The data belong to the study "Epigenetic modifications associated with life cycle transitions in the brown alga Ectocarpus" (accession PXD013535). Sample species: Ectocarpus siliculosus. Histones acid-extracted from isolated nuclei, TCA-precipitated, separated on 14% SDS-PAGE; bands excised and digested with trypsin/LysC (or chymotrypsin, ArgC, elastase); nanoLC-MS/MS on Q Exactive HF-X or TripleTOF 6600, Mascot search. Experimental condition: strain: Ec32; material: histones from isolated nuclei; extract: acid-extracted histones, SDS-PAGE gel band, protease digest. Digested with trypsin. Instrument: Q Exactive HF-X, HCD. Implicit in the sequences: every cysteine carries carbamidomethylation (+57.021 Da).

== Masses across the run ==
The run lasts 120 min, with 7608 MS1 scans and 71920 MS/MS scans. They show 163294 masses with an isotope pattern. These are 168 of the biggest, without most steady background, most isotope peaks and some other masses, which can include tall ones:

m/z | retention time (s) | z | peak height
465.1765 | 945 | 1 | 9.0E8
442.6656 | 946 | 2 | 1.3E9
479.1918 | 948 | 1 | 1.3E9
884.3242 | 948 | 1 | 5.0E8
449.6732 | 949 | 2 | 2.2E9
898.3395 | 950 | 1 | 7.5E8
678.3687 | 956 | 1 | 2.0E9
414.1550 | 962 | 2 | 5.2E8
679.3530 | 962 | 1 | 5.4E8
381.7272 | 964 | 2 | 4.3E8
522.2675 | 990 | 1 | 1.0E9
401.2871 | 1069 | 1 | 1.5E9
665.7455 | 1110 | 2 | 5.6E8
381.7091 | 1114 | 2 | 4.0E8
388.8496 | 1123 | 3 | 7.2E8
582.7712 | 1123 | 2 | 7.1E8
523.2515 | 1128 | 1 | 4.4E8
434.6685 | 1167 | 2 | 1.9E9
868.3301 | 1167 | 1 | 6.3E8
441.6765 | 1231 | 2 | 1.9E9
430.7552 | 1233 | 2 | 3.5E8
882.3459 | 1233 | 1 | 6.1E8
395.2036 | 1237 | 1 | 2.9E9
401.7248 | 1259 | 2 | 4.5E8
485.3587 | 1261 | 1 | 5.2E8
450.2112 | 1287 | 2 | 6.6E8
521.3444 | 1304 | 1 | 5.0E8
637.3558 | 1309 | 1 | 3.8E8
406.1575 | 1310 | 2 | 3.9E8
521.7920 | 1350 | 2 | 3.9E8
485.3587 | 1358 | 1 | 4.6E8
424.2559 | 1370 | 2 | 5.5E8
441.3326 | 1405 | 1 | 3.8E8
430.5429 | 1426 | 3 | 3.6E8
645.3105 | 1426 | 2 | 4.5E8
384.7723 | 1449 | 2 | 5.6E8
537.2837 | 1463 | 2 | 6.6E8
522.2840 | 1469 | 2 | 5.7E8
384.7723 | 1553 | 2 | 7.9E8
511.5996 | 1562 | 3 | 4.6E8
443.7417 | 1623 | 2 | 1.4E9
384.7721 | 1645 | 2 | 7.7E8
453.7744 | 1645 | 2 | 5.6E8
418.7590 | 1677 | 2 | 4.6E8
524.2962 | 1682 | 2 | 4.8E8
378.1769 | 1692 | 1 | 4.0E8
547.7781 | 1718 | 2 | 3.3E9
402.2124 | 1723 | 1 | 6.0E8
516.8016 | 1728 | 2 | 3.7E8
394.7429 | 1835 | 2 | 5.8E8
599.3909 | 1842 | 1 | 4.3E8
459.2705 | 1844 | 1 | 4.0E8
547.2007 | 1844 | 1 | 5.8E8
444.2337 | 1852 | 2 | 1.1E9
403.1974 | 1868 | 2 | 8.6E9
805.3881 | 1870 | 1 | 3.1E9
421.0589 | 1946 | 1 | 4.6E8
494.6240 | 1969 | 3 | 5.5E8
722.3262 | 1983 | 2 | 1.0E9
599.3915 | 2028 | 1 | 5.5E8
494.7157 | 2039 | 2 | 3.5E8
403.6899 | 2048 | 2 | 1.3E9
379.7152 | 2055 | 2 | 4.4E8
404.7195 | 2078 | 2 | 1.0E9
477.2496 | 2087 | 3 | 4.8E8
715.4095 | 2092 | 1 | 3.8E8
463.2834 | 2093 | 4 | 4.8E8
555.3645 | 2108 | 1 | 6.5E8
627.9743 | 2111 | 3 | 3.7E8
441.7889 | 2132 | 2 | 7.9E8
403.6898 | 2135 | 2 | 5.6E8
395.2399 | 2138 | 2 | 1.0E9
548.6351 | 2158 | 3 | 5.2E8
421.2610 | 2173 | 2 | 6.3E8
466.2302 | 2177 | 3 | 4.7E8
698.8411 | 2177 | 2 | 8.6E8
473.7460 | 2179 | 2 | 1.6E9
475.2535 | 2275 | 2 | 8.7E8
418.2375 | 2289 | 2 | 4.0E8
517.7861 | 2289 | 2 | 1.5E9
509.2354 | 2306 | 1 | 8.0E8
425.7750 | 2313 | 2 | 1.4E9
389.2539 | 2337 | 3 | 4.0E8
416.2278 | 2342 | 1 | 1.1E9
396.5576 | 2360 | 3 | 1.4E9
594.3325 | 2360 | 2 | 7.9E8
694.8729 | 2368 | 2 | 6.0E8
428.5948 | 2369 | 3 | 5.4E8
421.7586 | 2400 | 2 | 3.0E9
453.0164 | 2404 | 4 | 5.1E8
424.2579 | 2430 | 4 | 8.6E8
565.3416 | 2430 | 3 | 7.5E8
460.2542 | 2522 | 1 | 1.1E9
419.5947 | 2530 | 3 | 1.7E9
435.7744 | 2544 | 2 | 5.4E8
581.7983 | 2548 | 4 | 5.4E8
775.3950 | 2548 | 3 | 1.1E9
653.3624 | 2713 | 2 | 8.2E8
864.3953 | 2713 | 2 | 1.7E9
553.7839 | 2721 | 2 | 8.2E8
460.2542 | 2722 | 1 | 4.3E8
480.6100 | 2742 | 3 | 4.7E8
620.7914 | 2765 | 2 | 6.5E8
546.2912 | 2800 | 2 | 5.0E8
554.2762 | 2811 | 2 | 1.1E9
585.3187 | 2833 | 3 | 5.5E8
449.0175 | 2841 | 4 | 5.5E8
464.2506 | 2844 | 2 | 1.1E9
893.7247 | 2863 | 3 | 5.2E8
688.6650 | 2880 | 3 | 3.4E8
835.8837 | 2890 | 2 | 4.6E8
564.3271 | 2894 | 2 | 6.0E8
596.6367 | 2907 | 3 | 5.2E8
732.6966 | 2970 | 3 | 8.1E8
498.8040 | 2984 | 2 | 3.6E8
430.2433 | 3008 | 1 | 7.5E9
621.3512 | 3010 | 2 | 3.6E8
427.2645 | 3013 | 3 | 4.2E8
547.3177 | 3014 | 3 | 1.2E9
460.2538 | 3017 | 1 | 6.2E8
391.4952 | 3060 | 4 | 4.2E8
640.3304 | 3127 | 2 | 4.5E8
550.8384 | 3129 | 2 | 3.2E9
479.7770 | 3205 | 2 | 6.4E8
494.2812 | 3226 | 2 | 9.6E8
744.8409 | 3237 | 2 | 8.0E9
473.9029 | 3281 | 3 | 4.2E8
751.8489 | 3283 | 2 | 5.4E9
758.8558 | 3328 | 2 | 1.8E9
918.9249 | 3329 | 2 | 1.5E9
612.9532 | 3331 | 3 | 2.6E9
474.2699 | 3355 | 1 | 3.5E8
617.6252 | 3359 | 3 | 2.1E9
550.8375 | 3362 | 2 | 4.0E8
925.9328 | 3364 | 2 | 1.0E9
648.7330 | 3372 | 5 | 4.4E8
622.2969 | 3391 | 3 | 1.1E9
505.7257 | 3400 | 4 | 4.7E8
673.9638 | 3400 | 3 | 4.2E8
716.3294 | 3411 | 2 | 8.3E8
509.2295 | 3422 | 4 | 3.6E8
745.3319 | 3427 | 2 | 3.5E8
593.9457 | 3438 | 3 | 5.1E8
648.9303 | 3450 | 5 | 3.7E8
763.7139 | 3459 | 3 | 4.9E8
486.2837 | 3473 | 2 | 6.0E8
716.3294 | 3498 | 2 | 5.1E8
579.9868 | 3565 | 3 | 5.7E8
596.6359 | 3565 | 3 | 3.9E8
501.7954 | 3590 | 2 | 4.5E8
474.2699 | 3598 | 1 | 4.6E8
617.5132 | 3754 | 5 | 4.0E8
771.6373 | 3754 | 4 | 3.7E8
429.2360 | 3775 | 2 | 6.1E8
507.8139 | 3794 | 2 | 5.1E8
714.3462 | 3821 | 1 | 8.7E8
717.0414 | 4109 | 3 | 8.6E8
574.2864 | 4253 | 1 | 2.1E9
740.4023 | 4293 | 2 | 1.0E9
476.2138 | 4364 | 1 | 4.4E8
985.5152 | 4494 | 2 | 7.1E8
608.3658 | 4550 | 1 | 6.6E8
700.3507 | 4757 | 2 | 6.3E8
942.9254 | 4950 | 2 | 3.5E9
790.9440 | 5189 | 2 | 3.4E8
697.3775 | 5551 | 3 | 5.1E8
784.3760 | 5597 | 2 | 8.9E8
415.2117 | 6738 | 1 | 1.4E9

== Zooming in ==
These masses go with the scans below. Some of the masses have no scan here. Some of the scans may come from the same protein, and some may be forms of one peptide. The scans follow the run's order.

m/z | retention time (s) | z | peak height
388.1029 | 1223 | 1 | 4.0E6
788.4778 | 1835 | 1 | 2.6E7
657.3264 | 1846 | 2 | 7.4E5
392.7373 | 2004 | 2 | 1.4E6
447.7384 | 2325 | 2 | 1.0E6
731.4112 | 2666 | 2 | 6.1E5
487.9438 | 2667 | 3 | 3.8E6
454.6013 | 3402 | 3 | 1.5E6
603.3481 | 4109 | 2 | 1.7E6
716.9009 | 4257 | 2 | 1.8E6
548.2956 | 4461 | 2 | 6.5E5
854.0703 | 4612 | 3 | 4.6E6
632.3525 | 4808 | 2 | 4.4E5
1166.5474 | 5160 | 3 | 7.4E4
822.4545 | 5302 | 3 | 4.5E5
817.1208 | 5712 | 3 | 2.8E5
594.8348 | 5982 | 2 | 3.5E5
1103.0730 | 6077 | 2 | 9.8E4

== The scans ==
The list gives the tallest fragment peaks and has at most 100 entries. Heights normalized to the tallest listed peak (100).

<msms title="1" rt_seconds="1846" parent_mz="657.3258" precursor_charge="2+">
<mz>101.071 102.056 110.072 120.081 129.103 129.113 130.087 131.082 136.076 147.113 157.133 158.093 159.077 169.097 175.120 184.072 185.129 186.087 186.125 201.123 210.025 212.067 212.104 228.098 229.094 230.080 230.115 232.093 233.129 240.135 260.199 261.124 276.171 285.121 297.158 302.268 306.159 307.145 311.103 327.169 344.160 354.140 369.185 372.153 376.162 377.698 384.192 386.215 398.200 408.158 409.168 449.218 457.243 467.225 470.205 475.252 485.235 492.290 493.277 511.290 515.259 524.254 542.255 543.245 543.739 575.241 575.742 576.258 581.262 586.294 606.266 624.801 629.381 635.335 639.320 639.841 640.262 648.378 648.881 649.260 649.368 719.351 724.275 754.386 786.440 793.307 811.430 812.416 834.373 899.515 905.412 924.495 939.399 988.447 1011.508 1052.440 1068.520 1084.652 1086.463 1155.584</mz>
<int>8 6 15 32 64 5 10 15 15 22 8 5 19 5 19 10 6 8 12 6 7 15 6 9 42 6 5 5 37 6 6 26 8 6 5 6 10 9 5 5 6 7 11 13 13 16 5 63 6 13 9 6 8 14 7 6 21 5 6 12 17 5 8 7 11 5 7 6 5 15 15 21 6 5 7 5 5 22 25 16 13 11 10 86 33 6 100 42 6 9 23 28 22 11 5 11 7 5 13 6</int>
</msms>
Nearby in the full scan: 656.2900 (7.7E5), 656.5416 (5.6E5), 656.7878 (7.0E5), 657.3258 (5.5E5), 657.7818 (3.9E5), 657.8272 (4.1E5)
Ion assignments:
- 102.06: Imm-E
- 129.11: Imm-R
- 131.08: a2
- 158.09: y1-NH3
- 159.08: b2
- 175.12: y1
- 212.10: internal PGG
- 228.10: b3-H2O
- 232.09: internal SGS
- 240.14: internal PAA
- 285.12: b4-H2O
- 297.16: internal GPAA
- 369.19: y4-NH3
- 372.15: b5-H2O
- 377.70: y8++
- 386.22: y4
- 485.24: b6-H2O
- 515.26: y5
- 542.26: b7-H2O
- 586.29: y6
- 754.39: y8
- 924.50: y10
- 1155.58: y13
Leading candidate: GTSGSLGPAAEPGGR (very strong, 99%)
Source protein: F-box domain-containing protein (Esi_0060_0006, D8LQP4)

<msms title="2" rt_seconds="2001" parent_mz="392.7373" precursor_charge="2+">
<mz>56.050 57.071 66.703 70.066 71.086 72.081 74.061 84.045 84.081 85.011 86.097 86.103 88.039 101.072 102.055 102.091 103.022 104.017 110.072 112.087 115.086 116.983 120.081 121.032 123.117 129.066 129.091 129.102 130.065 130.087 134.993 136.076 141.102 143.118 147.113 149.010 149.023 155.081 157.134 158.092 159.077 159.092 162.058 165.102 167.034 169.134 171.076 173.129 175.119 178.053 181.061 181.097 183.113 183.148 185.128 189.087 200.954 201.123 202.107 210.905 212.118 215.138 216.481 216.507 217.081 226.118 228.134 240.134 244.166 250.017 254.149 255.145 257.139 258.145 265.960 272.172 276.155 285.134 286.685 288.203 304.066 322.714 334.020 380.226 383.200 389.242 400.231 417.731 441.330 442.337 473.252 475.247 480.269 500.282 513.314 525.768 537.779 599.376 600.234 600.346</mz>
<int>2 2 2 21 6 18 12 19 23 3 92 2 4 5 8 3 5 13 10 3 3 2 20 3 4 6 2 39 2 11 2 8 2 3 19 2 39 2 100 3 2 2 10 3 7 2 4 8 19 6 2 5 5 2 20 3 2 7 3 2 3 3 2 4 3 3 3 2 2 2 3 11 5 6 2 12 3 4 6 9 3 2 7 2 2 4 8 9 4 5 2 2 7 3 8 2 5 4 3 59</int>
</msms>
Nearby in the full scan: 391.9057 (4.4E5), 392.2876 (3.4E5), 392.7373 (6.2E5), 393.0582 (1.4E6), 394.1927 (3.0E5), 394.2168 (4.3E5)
Ion assignments:
- 70.07: Imm-P
- 84.05: Imm-Q-NH3
- 86.10: Imm-L/I
- 101.07: Imm-Q
- 112.09: Imm-R-NH3
- 157.13: a2
- 158.09: y1-NH3
- 173.13: internal IS-CO
- 175.12: y1
- 183.11: internal IS-H2O
- 185.13: b2
- 201.12: internal IS
- 226.12: internal QP
- 244.17: a3
- 254.15: b3-H2O
- 255.15: y2-NH3
- 272.17: y2
- 383.20: y3-NH3
- 400.23: y3
- 513.31: y4
- 600.35: y5
Leading candidate: AISLQPR (moderate, 75%)
Source protein: Dynein heavy chain (DYHC7, D7G4S2), if the peptide is right

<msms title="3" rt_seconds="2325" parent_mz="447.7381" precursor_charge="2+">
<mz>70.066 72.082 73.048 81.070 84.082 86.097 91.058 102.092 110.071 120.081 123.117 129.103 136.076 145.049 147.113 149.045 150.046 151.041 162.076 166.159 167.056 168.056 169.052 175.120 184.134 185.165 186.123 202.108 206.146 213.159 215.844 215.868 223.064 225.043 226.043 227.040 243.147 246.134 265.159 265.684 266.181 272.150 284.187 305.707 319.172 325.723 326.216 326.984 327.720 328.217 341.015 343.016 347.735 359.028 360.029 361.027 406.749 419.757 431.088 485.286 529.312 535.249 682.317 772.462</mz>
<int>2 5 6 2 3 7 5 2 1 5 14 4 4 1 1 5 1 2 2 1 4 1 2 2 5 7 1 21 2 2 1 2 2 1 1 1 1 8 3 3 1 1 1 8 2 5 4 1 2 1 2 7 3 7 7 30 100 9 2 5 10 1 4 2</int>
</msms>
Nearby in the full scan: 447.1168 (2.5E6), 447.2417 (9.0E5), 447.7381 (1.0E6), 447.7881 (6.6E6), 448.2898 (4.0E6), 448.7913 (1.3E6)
Ion assignments:
- 72.08: Imm-V
- 86.10: Imm-L/I
- 120.08: Imm-F
- 175.12: y1
- 185.17: a2
- 213.16: b2
- 319.17: y3
- 535.25: y5
- 682.32: y6
Leading candidate: VLFTDGSR (strong, 90%)
Source protein: phosphoglucomutase (alpha-D-glucose-1,6-bisphosphate-dependent) (Esi_0002_0317, D7FQE9)

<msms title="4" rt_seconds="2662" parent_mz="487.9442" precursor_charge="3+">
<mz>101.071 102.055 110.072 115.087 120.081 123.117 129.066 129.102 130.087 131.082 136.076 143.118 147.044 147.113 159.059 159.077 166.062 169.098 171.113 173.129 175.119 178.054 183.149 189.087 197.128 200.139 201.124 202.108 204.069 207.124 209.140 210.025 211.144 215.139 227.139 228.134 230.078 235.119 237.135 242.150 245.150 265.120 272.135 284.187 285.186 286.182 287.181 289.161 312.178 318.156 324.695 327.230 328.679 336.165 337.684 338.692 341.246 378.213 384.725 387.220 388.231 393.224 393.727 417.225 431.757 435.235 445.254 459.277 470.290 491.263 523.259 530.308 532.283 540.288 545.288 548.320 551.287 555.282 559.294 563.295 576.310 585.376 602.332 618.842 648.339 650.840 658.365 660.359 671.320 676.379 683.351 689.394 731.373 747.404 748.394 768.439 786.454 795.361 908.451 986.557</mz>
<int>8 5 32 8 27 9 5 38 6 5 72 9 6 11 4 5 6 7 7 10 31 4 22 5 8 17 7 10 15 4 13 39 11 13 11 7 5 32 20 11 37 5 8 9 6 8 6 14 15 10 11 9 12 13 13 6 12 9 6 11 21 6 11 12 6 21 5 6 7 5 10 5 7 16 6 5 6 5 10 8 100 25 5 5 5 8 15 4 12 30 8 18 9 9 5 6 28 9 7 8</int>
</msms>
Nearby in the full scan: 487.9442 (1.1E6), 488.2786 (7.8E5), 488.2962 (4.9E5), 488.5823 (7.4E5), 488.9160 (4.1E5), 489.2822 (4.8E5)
Ion assignments:
- 101.07: a2
- 110.07: Imm-H
- 129.07: b2
- 175.12: y1
- 242.15: b3
- 272.14: y2-NH3
- 289.16: y2
- 318.16: internal PHT-H2O
- 336.17: internal PHT
- 338.69: b7++
- 378.21: b8-H2O++
- 384.73: y7-H2O++
- 387.22: b8++
- 388.23: y3
- 393.73: y7++
- 435.24: internal PHTV
- 559.29: b6-H2O
- 576.31: y5
- 602.33: y11-NH3++
- 658.37: b7-H2O
- 676.38: b7
- 689.39: y6
- 768.44: y7-H2O
- 786.45: y7
- 986.56: y9
Leading candidate: AGIPHTVPLSTVNR (very strong, 99%)
Source protein: acetyl-CoA C-acyltransferase (ACAA, D7FX87)

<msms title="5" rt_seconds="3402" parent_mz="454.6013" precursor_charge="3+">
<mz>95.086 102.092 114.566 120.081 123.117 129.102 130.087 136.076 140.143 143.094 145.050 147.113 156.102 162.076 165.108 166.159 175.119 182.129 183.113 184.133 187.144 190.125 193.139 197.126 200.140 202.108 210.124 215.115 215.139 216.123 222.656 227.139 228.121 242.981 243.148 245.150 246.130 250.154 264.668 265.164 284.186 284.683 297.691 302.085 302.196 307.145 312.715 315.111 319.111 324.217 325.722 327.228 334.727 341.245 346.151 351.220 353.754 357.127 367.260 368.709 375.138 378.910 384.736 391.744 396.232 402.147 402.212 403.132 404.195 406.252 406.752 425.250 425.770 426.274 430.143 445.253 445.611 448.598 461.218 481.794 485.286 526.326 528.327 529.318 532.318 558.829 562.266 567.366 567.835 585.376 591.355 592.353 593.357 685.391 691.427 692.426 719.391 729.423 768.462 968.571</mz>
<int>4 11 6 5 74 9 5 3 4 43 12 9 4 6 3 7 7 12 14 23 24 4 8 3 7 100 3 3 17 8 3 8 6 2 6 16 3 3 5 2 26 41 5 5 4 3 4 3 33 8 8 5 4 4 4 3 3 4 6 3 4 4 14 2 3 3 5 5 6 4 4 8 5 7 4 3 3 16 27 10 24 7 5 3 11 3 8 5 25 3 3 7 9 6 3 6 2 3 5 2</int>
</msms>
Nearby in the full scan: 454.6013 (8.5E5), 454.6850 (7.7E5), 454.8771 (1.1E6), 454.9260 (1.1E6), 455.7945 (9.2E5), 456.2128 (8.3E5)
Ion assignments:
- 136.08: Imm-Y
- 175.12: y1
- 200.14: a2
- 210.12: b2-H2O
- 222.66: y3++
- 368.71: y5++
- 425.25: y6++
- 448.60: precursor-H2O+++
- 481.79: y7++
- 532.32: y8++
- 558.83: y9-H2O++
- 567.84: y9++
- 719.39: y5-NH3
Leading candidate: QVATLLYELRR (strong, 90%)
Source protein: acetyl-CoA C-acyltransferase (ACAA, D7FX87)

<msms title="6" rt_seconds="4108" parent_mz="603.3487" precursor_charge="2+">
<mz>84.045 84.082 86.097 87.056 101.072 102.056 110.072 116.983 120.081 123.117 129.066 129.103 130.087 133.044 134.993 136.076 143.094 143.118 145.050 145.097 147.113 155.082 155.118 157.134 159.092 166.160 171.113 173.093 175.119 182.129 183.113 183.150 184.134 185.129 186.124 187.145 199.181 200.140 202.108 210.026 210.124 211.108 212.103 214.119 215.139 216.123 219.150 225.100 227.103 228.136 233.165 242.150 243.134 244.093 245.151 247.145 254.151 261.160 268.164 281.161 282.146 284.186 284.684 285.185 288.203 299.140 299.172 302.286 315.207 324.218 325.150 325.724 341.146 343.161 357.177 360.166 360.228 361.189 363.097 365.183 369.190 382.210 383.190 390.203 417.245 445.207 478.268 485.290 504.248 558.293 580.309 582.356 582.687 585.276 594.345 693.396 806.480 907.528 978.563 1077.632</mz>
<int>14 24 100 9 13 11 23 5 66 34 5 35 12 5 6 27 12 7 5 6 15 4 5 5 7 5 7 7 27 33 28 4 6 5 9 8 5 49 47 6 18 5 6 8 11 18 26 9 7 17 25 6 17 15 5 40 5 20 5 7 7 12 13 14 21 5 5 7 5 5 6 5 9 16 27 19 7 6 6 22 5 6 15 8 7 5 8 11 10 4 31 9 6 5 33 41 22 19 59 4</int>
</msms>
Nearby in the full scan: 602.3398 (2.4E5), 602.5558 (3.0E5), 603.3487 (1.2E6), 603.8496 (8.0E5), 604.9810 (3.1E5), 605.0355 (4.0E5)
Ion assignments:
- 84.05: Imm-E-H2O
- 86.10: Imm-L/I
- 101.07: a1
- 102.06: Imm-E
- 136.08: Imm-Y
- 175.12: y1
- 200.14: a2
- 210.12: b2-H2O
- 211.11: b2-NH3
- 228.14: b2
- 281.16: b3-H2O
- 282.15: b3-NH3
- 288.20: y2
- 299.17: b3
- 382.21: b4-H2O
- 383.19: b4-NH3
- 417.25: y3
- 580.31: y4
- 594.35: precursor-H2O++
- 693.40: y5
- 806.48: y6
- 907.53: y7
- 978.56: y8
- 1077.63: y9
Leading candidate: QVATLLYELR (very strong, 99%)
Source protein: acetyl-CoA C-acyltransferase (ACAA, D7FX87)

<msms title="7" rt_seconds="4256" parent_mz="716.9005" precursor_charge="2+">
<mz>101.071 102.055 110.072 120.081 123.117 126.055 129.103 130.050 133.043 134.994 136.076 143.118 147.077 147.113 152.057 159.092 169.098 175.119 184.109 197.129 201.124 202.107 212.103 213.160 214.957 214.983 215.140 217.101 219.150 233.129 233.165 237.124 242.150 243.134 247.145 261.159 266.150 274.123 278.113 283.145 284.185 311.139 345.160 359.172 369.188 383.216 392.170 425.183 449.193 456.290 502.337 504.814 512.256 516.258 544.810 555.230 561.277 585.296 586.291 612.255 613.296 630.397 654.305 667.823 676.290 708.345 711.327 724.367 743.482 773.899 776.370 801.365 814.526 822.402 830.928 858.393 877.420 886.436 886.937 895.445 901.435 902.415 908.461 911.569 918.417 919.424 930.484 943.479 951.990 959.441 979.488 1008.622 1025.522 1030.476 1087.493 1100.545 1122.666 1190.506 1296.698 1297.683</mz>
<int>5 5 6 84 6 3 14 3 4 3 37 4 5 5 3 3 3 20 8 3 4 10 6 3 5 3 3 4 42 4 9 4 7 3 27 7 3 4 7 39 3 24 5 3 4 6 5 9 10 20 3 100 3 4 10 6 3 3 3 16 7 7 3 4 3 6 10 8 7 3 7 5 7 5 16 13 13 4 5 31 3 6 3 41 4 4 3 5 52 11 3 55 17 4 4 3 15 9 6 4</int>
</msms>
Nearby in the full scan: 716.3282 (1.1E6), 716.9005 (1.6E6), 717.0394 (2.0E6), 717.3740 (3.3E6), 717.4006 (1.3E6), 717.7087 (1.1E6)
Ion assignments:
- 101.07: Imm-Q
- 120.08: Imm-F
- 136.08: Imm-Y
- 169.10: internal PA
- 175.12: y1
- 184.11: internal NP-CO
- 197.13: internal TI-H2O
- 212.10: internal NP
- 215.14: internal TI
- 242.15: internal IQ
- 266.15: internal PPA
- 278.11: internal YN
- 283.15: a2
- 311.14: b2
- 425.18: b3
- 456.29: y8++
- 502.34: y4
- 504.81: y9++
- 630.40: y5
- 743.48: y6
- 911.57: y8
- 1008.62: y9
- 1122.67: y10
Leading candidate: FYNPPAIQTIIR (very strong, 99%)
Source protein: phosphoglucomutase (alpha-D-glucose-1,6-bisphosphate-dependent) (Esi_0002_0317, D7FQE9)
Further peaks fit a co-eluting peptide: VFLENVIRDSVTYTEHAR, charge 3, m/z 717.04; its peaks: b2 247.15, y3 383.22, y4 512.26, y6 776.37, y7 877.42

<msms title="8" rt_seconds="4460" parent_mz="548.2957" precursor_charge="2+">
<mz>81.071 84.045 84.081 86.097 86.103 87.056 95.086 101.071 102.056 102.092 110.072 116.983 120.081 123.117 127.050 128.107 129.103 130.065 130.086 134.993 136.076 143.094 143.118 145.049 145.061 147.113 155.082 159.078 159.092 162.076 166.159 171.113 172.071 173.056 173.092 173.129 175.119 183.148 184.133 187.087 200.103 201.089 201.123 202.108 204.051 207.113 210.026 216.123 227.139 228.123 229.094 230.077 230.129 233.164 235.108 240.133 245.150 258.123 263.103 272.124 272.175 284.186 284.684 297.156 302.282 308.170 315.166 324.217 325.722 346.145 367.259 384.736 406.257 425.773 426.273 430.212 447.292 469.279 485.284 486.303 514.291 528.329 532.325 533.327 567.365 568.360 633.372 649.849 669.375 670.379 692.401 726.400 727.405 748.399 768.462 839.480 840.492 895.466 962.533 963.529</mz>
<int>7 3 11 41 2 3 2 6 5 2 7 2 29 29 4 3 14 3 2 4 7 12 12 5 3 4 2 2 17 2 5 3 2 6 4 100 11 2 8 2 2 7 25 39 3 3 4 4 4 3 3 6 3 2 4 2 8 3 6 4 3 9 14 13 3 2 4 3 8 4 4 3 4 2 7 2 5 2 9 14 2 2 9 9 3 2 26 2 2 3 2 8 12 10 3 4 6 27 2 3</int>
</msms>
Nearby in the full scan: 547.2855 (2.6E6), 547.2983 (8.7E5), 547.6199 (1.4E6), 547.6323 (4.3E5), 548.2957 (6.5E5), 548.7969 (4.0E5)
Ion assignments:
- 86.10: Imm-L/I
- 120.08: Imm-F
- 173.13: a2
- 175.12: y1
- 201.12: b2
- 469.28: y4-NH3
- 486.30: y4
- 633.37: y5
- 748.40: y6
- 895.47: y7
Leading candidate: TVFDFPTLR (very strong, 99%)
Source protein: phosphoglucomutase (alpha-D-glucose-1,6-bisphosphate-dependent) (Esi_0002_0317, D7FQE9)

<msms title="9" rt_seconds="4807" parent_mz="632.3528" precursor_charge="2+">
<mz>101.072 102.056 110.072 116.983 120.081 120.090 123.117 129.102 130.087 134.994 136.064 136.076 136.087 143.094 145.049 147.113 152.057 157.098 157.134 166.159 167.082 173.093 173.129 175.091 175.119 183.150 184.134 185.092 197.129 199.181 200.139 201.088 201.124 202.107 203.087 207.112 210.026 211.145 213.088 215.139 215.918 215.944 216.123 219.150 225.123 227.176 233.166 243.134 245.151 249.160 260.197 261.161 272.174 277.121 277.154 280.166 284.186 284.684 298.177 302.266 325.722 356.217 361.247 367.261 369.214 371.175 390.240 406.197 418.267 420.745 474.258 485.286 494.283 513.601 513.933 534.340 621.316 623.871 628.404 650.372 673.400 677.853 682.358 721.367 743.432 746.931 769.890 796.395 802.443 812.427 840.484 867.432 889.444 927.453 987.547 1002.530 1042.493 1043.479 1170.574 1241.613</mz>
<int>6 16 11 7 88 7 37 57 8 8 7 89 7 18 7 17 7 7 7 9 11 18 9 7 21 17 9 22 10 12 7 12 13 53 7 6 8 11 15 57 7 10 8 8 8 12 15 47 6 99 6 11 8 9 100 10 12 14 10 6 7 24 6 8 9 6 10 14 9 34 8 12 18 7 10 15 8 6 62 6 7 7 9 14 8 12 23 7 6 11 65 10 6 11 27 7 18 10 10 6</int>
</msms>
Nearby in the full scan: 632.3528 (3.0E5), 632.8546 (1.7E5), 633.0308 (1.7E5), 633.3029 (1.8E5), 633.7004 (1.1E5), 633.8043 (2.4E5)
Ion assignments:
- 120.08: Imm-F
- 129.10: y1-H2O
- 130.09: y1-NH3
- 136.08: Imm-Y
- 147.11: y1
- 249.16: a2
- 260.20: y2
- 277.15: b2
- 361.25: y3
- 369.21: internal PIGT
- 418.27: y4
- 420.75: y8++
- 494.28: y9++
- 628.40: y6
- 743.43: y7
- 840.48: y8
- 987.55: y9
Leading candidate: YLFPDPIGTLK (very strong, 99%)
Source protein: Thiazole synthase (thiG, D1J777)

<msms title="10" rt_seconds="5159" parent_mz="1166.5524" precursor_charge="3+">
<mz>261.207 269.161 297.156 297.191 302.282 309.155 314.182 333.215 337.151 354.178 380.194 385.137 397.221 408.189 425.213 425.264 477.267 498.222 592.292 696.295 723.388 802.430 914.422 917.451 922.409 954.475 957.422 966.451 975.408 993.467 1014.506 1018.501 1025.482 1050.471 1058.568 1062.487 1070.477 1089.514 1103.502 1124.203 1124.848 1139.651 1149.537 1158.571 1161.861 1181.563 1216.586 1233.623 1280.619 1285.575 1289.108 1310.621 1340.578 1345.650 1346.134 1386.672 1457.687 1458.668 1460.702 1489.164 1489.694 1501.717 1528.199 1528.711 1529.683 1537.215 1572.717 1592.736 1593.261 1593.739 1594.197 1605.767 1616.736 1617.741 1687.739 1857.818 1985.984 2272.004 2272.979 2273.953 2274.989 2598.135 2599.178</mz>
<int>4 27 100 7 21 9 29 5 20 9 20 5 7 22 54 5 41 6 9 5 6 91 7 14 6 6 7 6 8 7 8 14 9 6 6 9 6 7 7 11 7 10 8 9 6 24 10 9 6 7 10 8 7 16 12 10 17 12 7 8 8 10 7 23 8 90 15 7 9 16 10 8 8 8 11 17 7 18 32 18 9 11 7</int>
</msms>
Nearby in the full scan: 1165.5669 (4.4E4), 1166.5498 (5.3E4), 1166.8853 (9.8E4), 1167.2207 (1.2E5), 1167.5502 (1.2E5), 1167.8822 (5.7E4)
Ion assignments:
- 269.16: a4
- 297.16: b4
- 333.22: y3
- 354.18: internal GPAQ
- 385.14: internal PGDD
- 397.22: a5
- 408.19: b5-NH3
- 425.21: b5
- 477.27: y5
- 498.22: internal PGDDL
- 592.29: y6
- 802.43: y8
- 917.45: y9
- 922.41: b10
- 954.48: b20-H2O++
- 993.47: y18++
- 1018.50: y10
- 1181.56: y11
- 1216.59: y22++
- 1310.62: y12
- 1457.69: y13
- 1528.20: y29-H2O++
- 1528.71: y29-NH3++
- 1537.22: y29++
- 1572.72: y14
- 1592.74: y30-NH3++
- 1687.74: y15
- 1857.82: y17
Leading candidate: AGPAQPGDDLGSGFELKGIDDFEYTDPIDGSVSK (strong, 90%)
Source protein: phosphoglucomutase (alpha-D-glucose-1,6-bisphosphate-dependent) (Esi_0002_0317, D7FQE9)

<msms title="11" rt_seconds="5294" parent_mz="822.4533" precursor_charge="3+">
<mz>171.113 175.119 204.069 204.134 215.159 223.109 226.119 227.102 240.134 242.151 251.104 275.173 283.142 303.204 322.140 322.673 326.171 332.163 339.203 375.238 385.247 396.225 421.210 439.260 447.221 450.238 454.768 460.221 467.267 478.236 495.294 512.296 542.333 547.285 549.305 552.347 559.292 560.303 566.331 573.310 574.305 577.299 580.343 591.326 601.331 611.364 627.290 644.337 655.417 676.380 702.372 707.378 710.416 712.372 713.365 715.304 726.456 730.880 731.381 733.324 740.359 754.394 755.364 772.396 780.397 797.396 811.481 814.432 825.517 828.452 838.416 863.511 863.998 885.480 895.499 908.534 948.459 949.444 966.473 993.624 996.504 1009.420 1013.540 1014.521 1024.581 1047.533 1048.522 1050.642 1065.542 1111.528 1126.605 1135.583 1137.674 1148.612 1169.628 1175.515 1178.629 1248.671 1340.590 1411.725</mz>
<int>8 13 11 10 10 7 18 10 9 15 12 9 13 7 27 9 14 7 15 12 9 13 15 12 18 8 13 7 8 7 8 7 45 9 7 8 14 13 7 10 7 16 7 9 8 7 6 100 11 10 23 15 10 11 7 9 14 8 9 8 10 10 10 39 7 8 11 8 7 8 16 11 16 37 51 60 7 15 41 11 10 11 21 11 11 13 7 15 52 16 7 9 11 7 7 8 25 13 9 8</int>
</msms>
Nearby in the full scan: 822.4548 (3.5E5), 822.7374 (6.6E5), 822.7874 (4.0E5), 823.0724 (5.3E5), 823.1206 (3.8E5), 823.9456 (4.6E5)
Ion assignments:
- 204.13: y2
- 223.11: a2
- 251.10: b2
- 303.20: y3
- 322.14: b3
- 421.21: b4
- 542.33: y6
- 549.31: a6
- 559.29: b6-H2O
- 577.30: b6
- 655.42: y7
- 676.38: b7
- 726.46: y8
- 825.52: y9
- 895.50: y19++
- 993.62: y11
- 1050.64: y12
Leading candidate: SYAVVGVPPEVM(ox)GIGPAVAIPAAVGK (very strong, 98%)
Source protein: acetyl-CoA C-acyltransferase (ACAA, D7FX87)
Further peaks fit a co-eluting peptide: LAGPQLVQMFIGDGAK, charge 2, m/z 822.94; its peaks: b3 242.15, y3 275.17, b4 339.20, y5 447.22, b5 467.27, y6 560.30, y7 707.38, y8 838.42, y9 966.47, y10 1065.54, y11 1178.63

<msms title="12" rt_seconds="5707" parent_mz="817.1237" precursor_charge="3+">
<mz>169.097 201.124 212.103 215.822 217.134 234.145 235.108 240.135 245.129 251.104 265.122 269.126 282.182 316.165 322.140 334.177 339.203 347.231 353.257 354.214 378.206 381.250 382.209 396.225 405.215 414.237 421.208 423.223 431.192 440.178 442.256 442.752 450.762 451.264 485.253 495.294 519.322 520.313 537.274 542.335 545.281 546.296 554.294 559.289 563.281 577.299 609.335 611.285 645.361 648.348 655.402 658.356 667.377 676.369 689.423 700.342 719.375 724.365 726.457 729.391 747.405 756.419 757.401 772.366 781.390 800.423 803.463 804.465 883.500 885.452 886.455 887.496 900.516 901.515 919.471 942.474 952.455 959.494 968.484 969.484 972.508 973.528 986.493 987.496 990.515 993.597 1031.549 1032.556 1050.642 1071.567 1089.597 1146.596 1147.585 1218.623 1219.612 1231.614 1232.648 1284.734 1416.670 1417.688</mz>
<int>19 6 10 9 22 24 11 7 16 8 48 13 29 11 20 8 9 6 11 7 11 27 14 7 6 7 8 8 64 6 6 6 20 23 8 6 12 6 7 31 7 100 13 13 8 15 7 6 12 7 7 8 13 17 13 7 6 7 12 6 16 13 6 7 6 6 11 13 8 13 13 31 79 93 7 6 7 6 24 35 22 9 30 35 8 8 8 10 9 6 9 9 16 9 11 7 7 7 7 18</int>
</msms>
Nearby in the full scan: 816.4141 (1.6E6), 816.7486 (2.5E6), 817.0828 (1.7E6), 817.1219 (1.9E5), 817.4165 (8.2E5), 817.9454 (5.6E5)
Against scan 11, this peptide measures about 15.99 Da lighter. Shared peaks include that scan's b3, b4, b6, b7, y6, y7, y8 and y12. Moved by the same mass, divided by the ion's charge: that scan's y19++ to 887.50.
Ion assignments:
- 251.10: b2
- 322.14: b3
- 421.21: b4
- 542.34: y6
- 559.29: b6-H2O
- 577.30: b6
- 655.40: y7
- 658.36: b7-H2O
- 676.37: b7
- 726.46: y8
- 887.50: y19++
- 993.60: y11
- 1050.64: y12
Leading candidate: SYAVVGVPPEVMGIGPAVAIPAAVGK (strong, 90%)
Source protein: acetyl-CoA C-acyltransferase (ACAA, D7FX87)

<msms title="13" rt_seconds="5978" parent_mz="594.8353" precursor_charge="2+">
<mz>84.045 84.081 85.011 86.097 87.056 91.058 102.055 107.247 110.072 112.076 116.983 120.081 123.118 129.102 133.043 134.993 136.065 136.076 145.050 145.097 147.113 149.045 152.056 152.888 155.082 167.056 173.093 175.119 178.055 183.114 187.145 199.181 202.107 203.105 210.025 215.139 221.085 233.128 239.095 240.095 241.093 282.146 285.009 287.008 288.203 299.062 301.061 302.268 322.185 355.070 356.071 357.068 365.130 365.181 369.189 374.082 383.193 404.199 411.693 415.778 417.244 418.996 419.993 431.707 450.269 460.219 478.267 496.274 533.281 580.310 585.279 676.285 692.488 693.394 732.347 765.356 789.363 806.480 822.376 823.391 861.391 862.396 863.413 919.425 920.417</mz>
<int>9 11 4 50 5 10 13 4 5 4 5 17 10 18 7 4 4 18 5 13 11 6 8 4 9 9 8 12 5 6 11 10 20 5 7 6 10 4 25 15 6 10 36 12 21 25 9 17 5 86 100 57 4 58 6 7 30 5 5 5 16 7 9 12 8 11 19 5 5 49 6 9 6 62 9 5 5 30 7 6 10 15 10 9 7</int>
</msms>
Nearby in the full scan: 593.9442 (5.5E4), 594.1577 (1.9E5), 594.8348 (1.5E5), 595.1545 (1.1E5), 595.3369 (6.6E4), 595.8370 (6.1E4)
Relative to scan 6, the neutral mass is about 17.03 Da lighter. The peaks in common include that scan's y1, y2, y3, y4, y5 and y6. Shifted by that mass: that scan's b3 to 282.15.
Ion assignments:
- 84.05: a1
- 86.10: Imm-L/I
- 102.06: Imm-E
- 136.08: Imm-Y
- 175.12: y1
- 183.11: a2
- 282.15: b3
- 288.20: y2
- 365.18: b4-H2O
- 383.19: b4
- 417.24: y3
- 478.27: b5-H2O
- 496.27: b5
- 580.31: y4
- 693.39: y5
- 806.48: y6
Leading candidate: (pyro)-QVATLLYELR (very strong, 99%)
Source protein: acetyl-CoA C-acyltransferase (ACAA, D7FX87)

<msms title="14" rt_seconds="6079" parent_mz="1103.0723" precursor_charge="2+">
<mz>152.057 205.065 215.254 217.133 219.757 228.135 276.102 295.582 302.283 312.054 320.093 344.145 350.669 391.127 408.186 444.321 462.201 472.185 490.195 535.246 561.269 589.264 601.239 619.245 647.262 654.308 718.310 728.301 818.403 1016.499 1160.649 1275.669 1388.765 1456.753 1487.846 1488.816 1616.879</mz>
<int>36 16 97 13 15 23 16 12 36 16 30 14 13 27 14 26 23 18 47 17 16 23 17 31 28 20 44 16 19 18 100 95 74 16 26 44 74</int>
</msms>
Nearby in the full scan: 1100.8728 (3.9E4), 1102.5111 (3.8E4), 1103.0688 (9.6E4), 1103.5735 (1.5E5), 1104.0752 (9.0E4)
Ion assignments:
- 205.07: internal GM(ox)
- 228.14: b3
- 276.10: internal AGM(ox)
- 320.09: internal GM(ox)D
- 344.15: internal DVE
- 391.13: internal AGM(ox)D
- 444.32: y4
- 462.20: a5
- 472.19: b5-H2O
- 490.20: b5
- 561.27: a6
- 589.26: b6
- 654.31: b7-CH4SO
- 718.31: b7
- 1160.65: y10
- 1275.67: y11
- 1388.77: y12
- 1487.85: y13
- 1616.88: y14
Leading candidate: VAGM(ox)DVEVIDPVEEYVALLK (strong, 90%)
Source protein: phosphoglucomutase (alpha-D-glucose-1,6-bisphosphate-dependent) (Esi_0002_0317, D7FQE9)

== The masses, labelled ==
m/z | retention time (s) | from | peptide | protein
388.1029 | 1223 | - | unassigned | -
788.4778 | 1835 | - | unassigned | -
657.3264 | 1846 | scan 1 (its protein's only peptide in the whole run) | GTSGSLGPAAEPGGR | F-box domain-containing protein (D8LQP4) (rests on one peptide)
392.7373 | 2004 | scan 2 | AISLQPR (uncertain) | DYHC7, if the peptide is right
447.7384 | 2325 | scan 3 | VLFTDGSR | phosphoglucomutase (alpha-D-glucose-1,6-bisphosphate-dependent) (D7FQE9)
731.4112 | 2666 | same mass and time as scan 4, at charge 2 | AGIPHTVPLSTVNR | ACAA
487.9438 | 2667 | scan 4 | AGIPHTVPLSTVNR | ACAA
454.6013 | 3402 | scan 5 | QVATLLYELRR | ACAA
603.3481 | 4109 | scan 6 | QVATLLYELR | ACAA
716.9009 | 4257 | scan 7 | FYNPPAIQTIIR | phosphoglucomutase (alpha-D-glucose-1,6-bisphosphate-dependent) (D7FQE9)
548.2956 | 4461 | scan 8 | TVFDFPTLR | phosphoglucomutase (alpha-D-glucose-1,6-bisphosphate-dependent) (D7FQE9)
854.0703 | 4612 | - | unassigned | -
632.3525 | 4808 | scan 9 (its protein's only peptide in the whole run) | YLFPDPIGTLK | thiG (rests on one peptide)
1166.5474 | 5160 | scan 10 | AGPAQPGDDLGSGFELKGIDDFEYTDPIDGSVSK | phosphoglucomutase (alpha-D-glucose-1,6-bisphosphate-dependent) (D7FQE9)
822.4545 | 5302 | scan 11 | SYAVVGVPPEVM(ox)GIGPAVAIPAAVGK | ACAA
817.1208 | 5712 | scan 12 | SYAVVGVPPEVMGIGPAVAIPAAVGK | ACAA
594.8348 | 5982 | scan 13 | (pyro)-QVATLLYELR | ACAA
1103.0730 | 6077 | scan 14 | VAGM(ox)DVEVIDPVEEYVALLK | phosphoglucomutase (alpha-D-glucose-1,6-bisphosphate-dependent) (D7FQE9)

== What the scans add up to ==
- Scans 3, 7, 8, 10 and 14: 5 peptides of phosphoglucomutase (alpha-D-glucose-1,6-bisphosphate-dependent) (Esi_0002_0317, D7FQE9). These scans cover residues 91-102, 205-233, 509-542 and 548-555 of its 618 residues.
- Scans 4, 5, 6, 11, 12 and 13: 4 peptides of acetyl-CoA C-acyltransferase (ACAA, D7FX87). These scans cover residues 69-82, 267-292 and 347-357 of its 383 residues.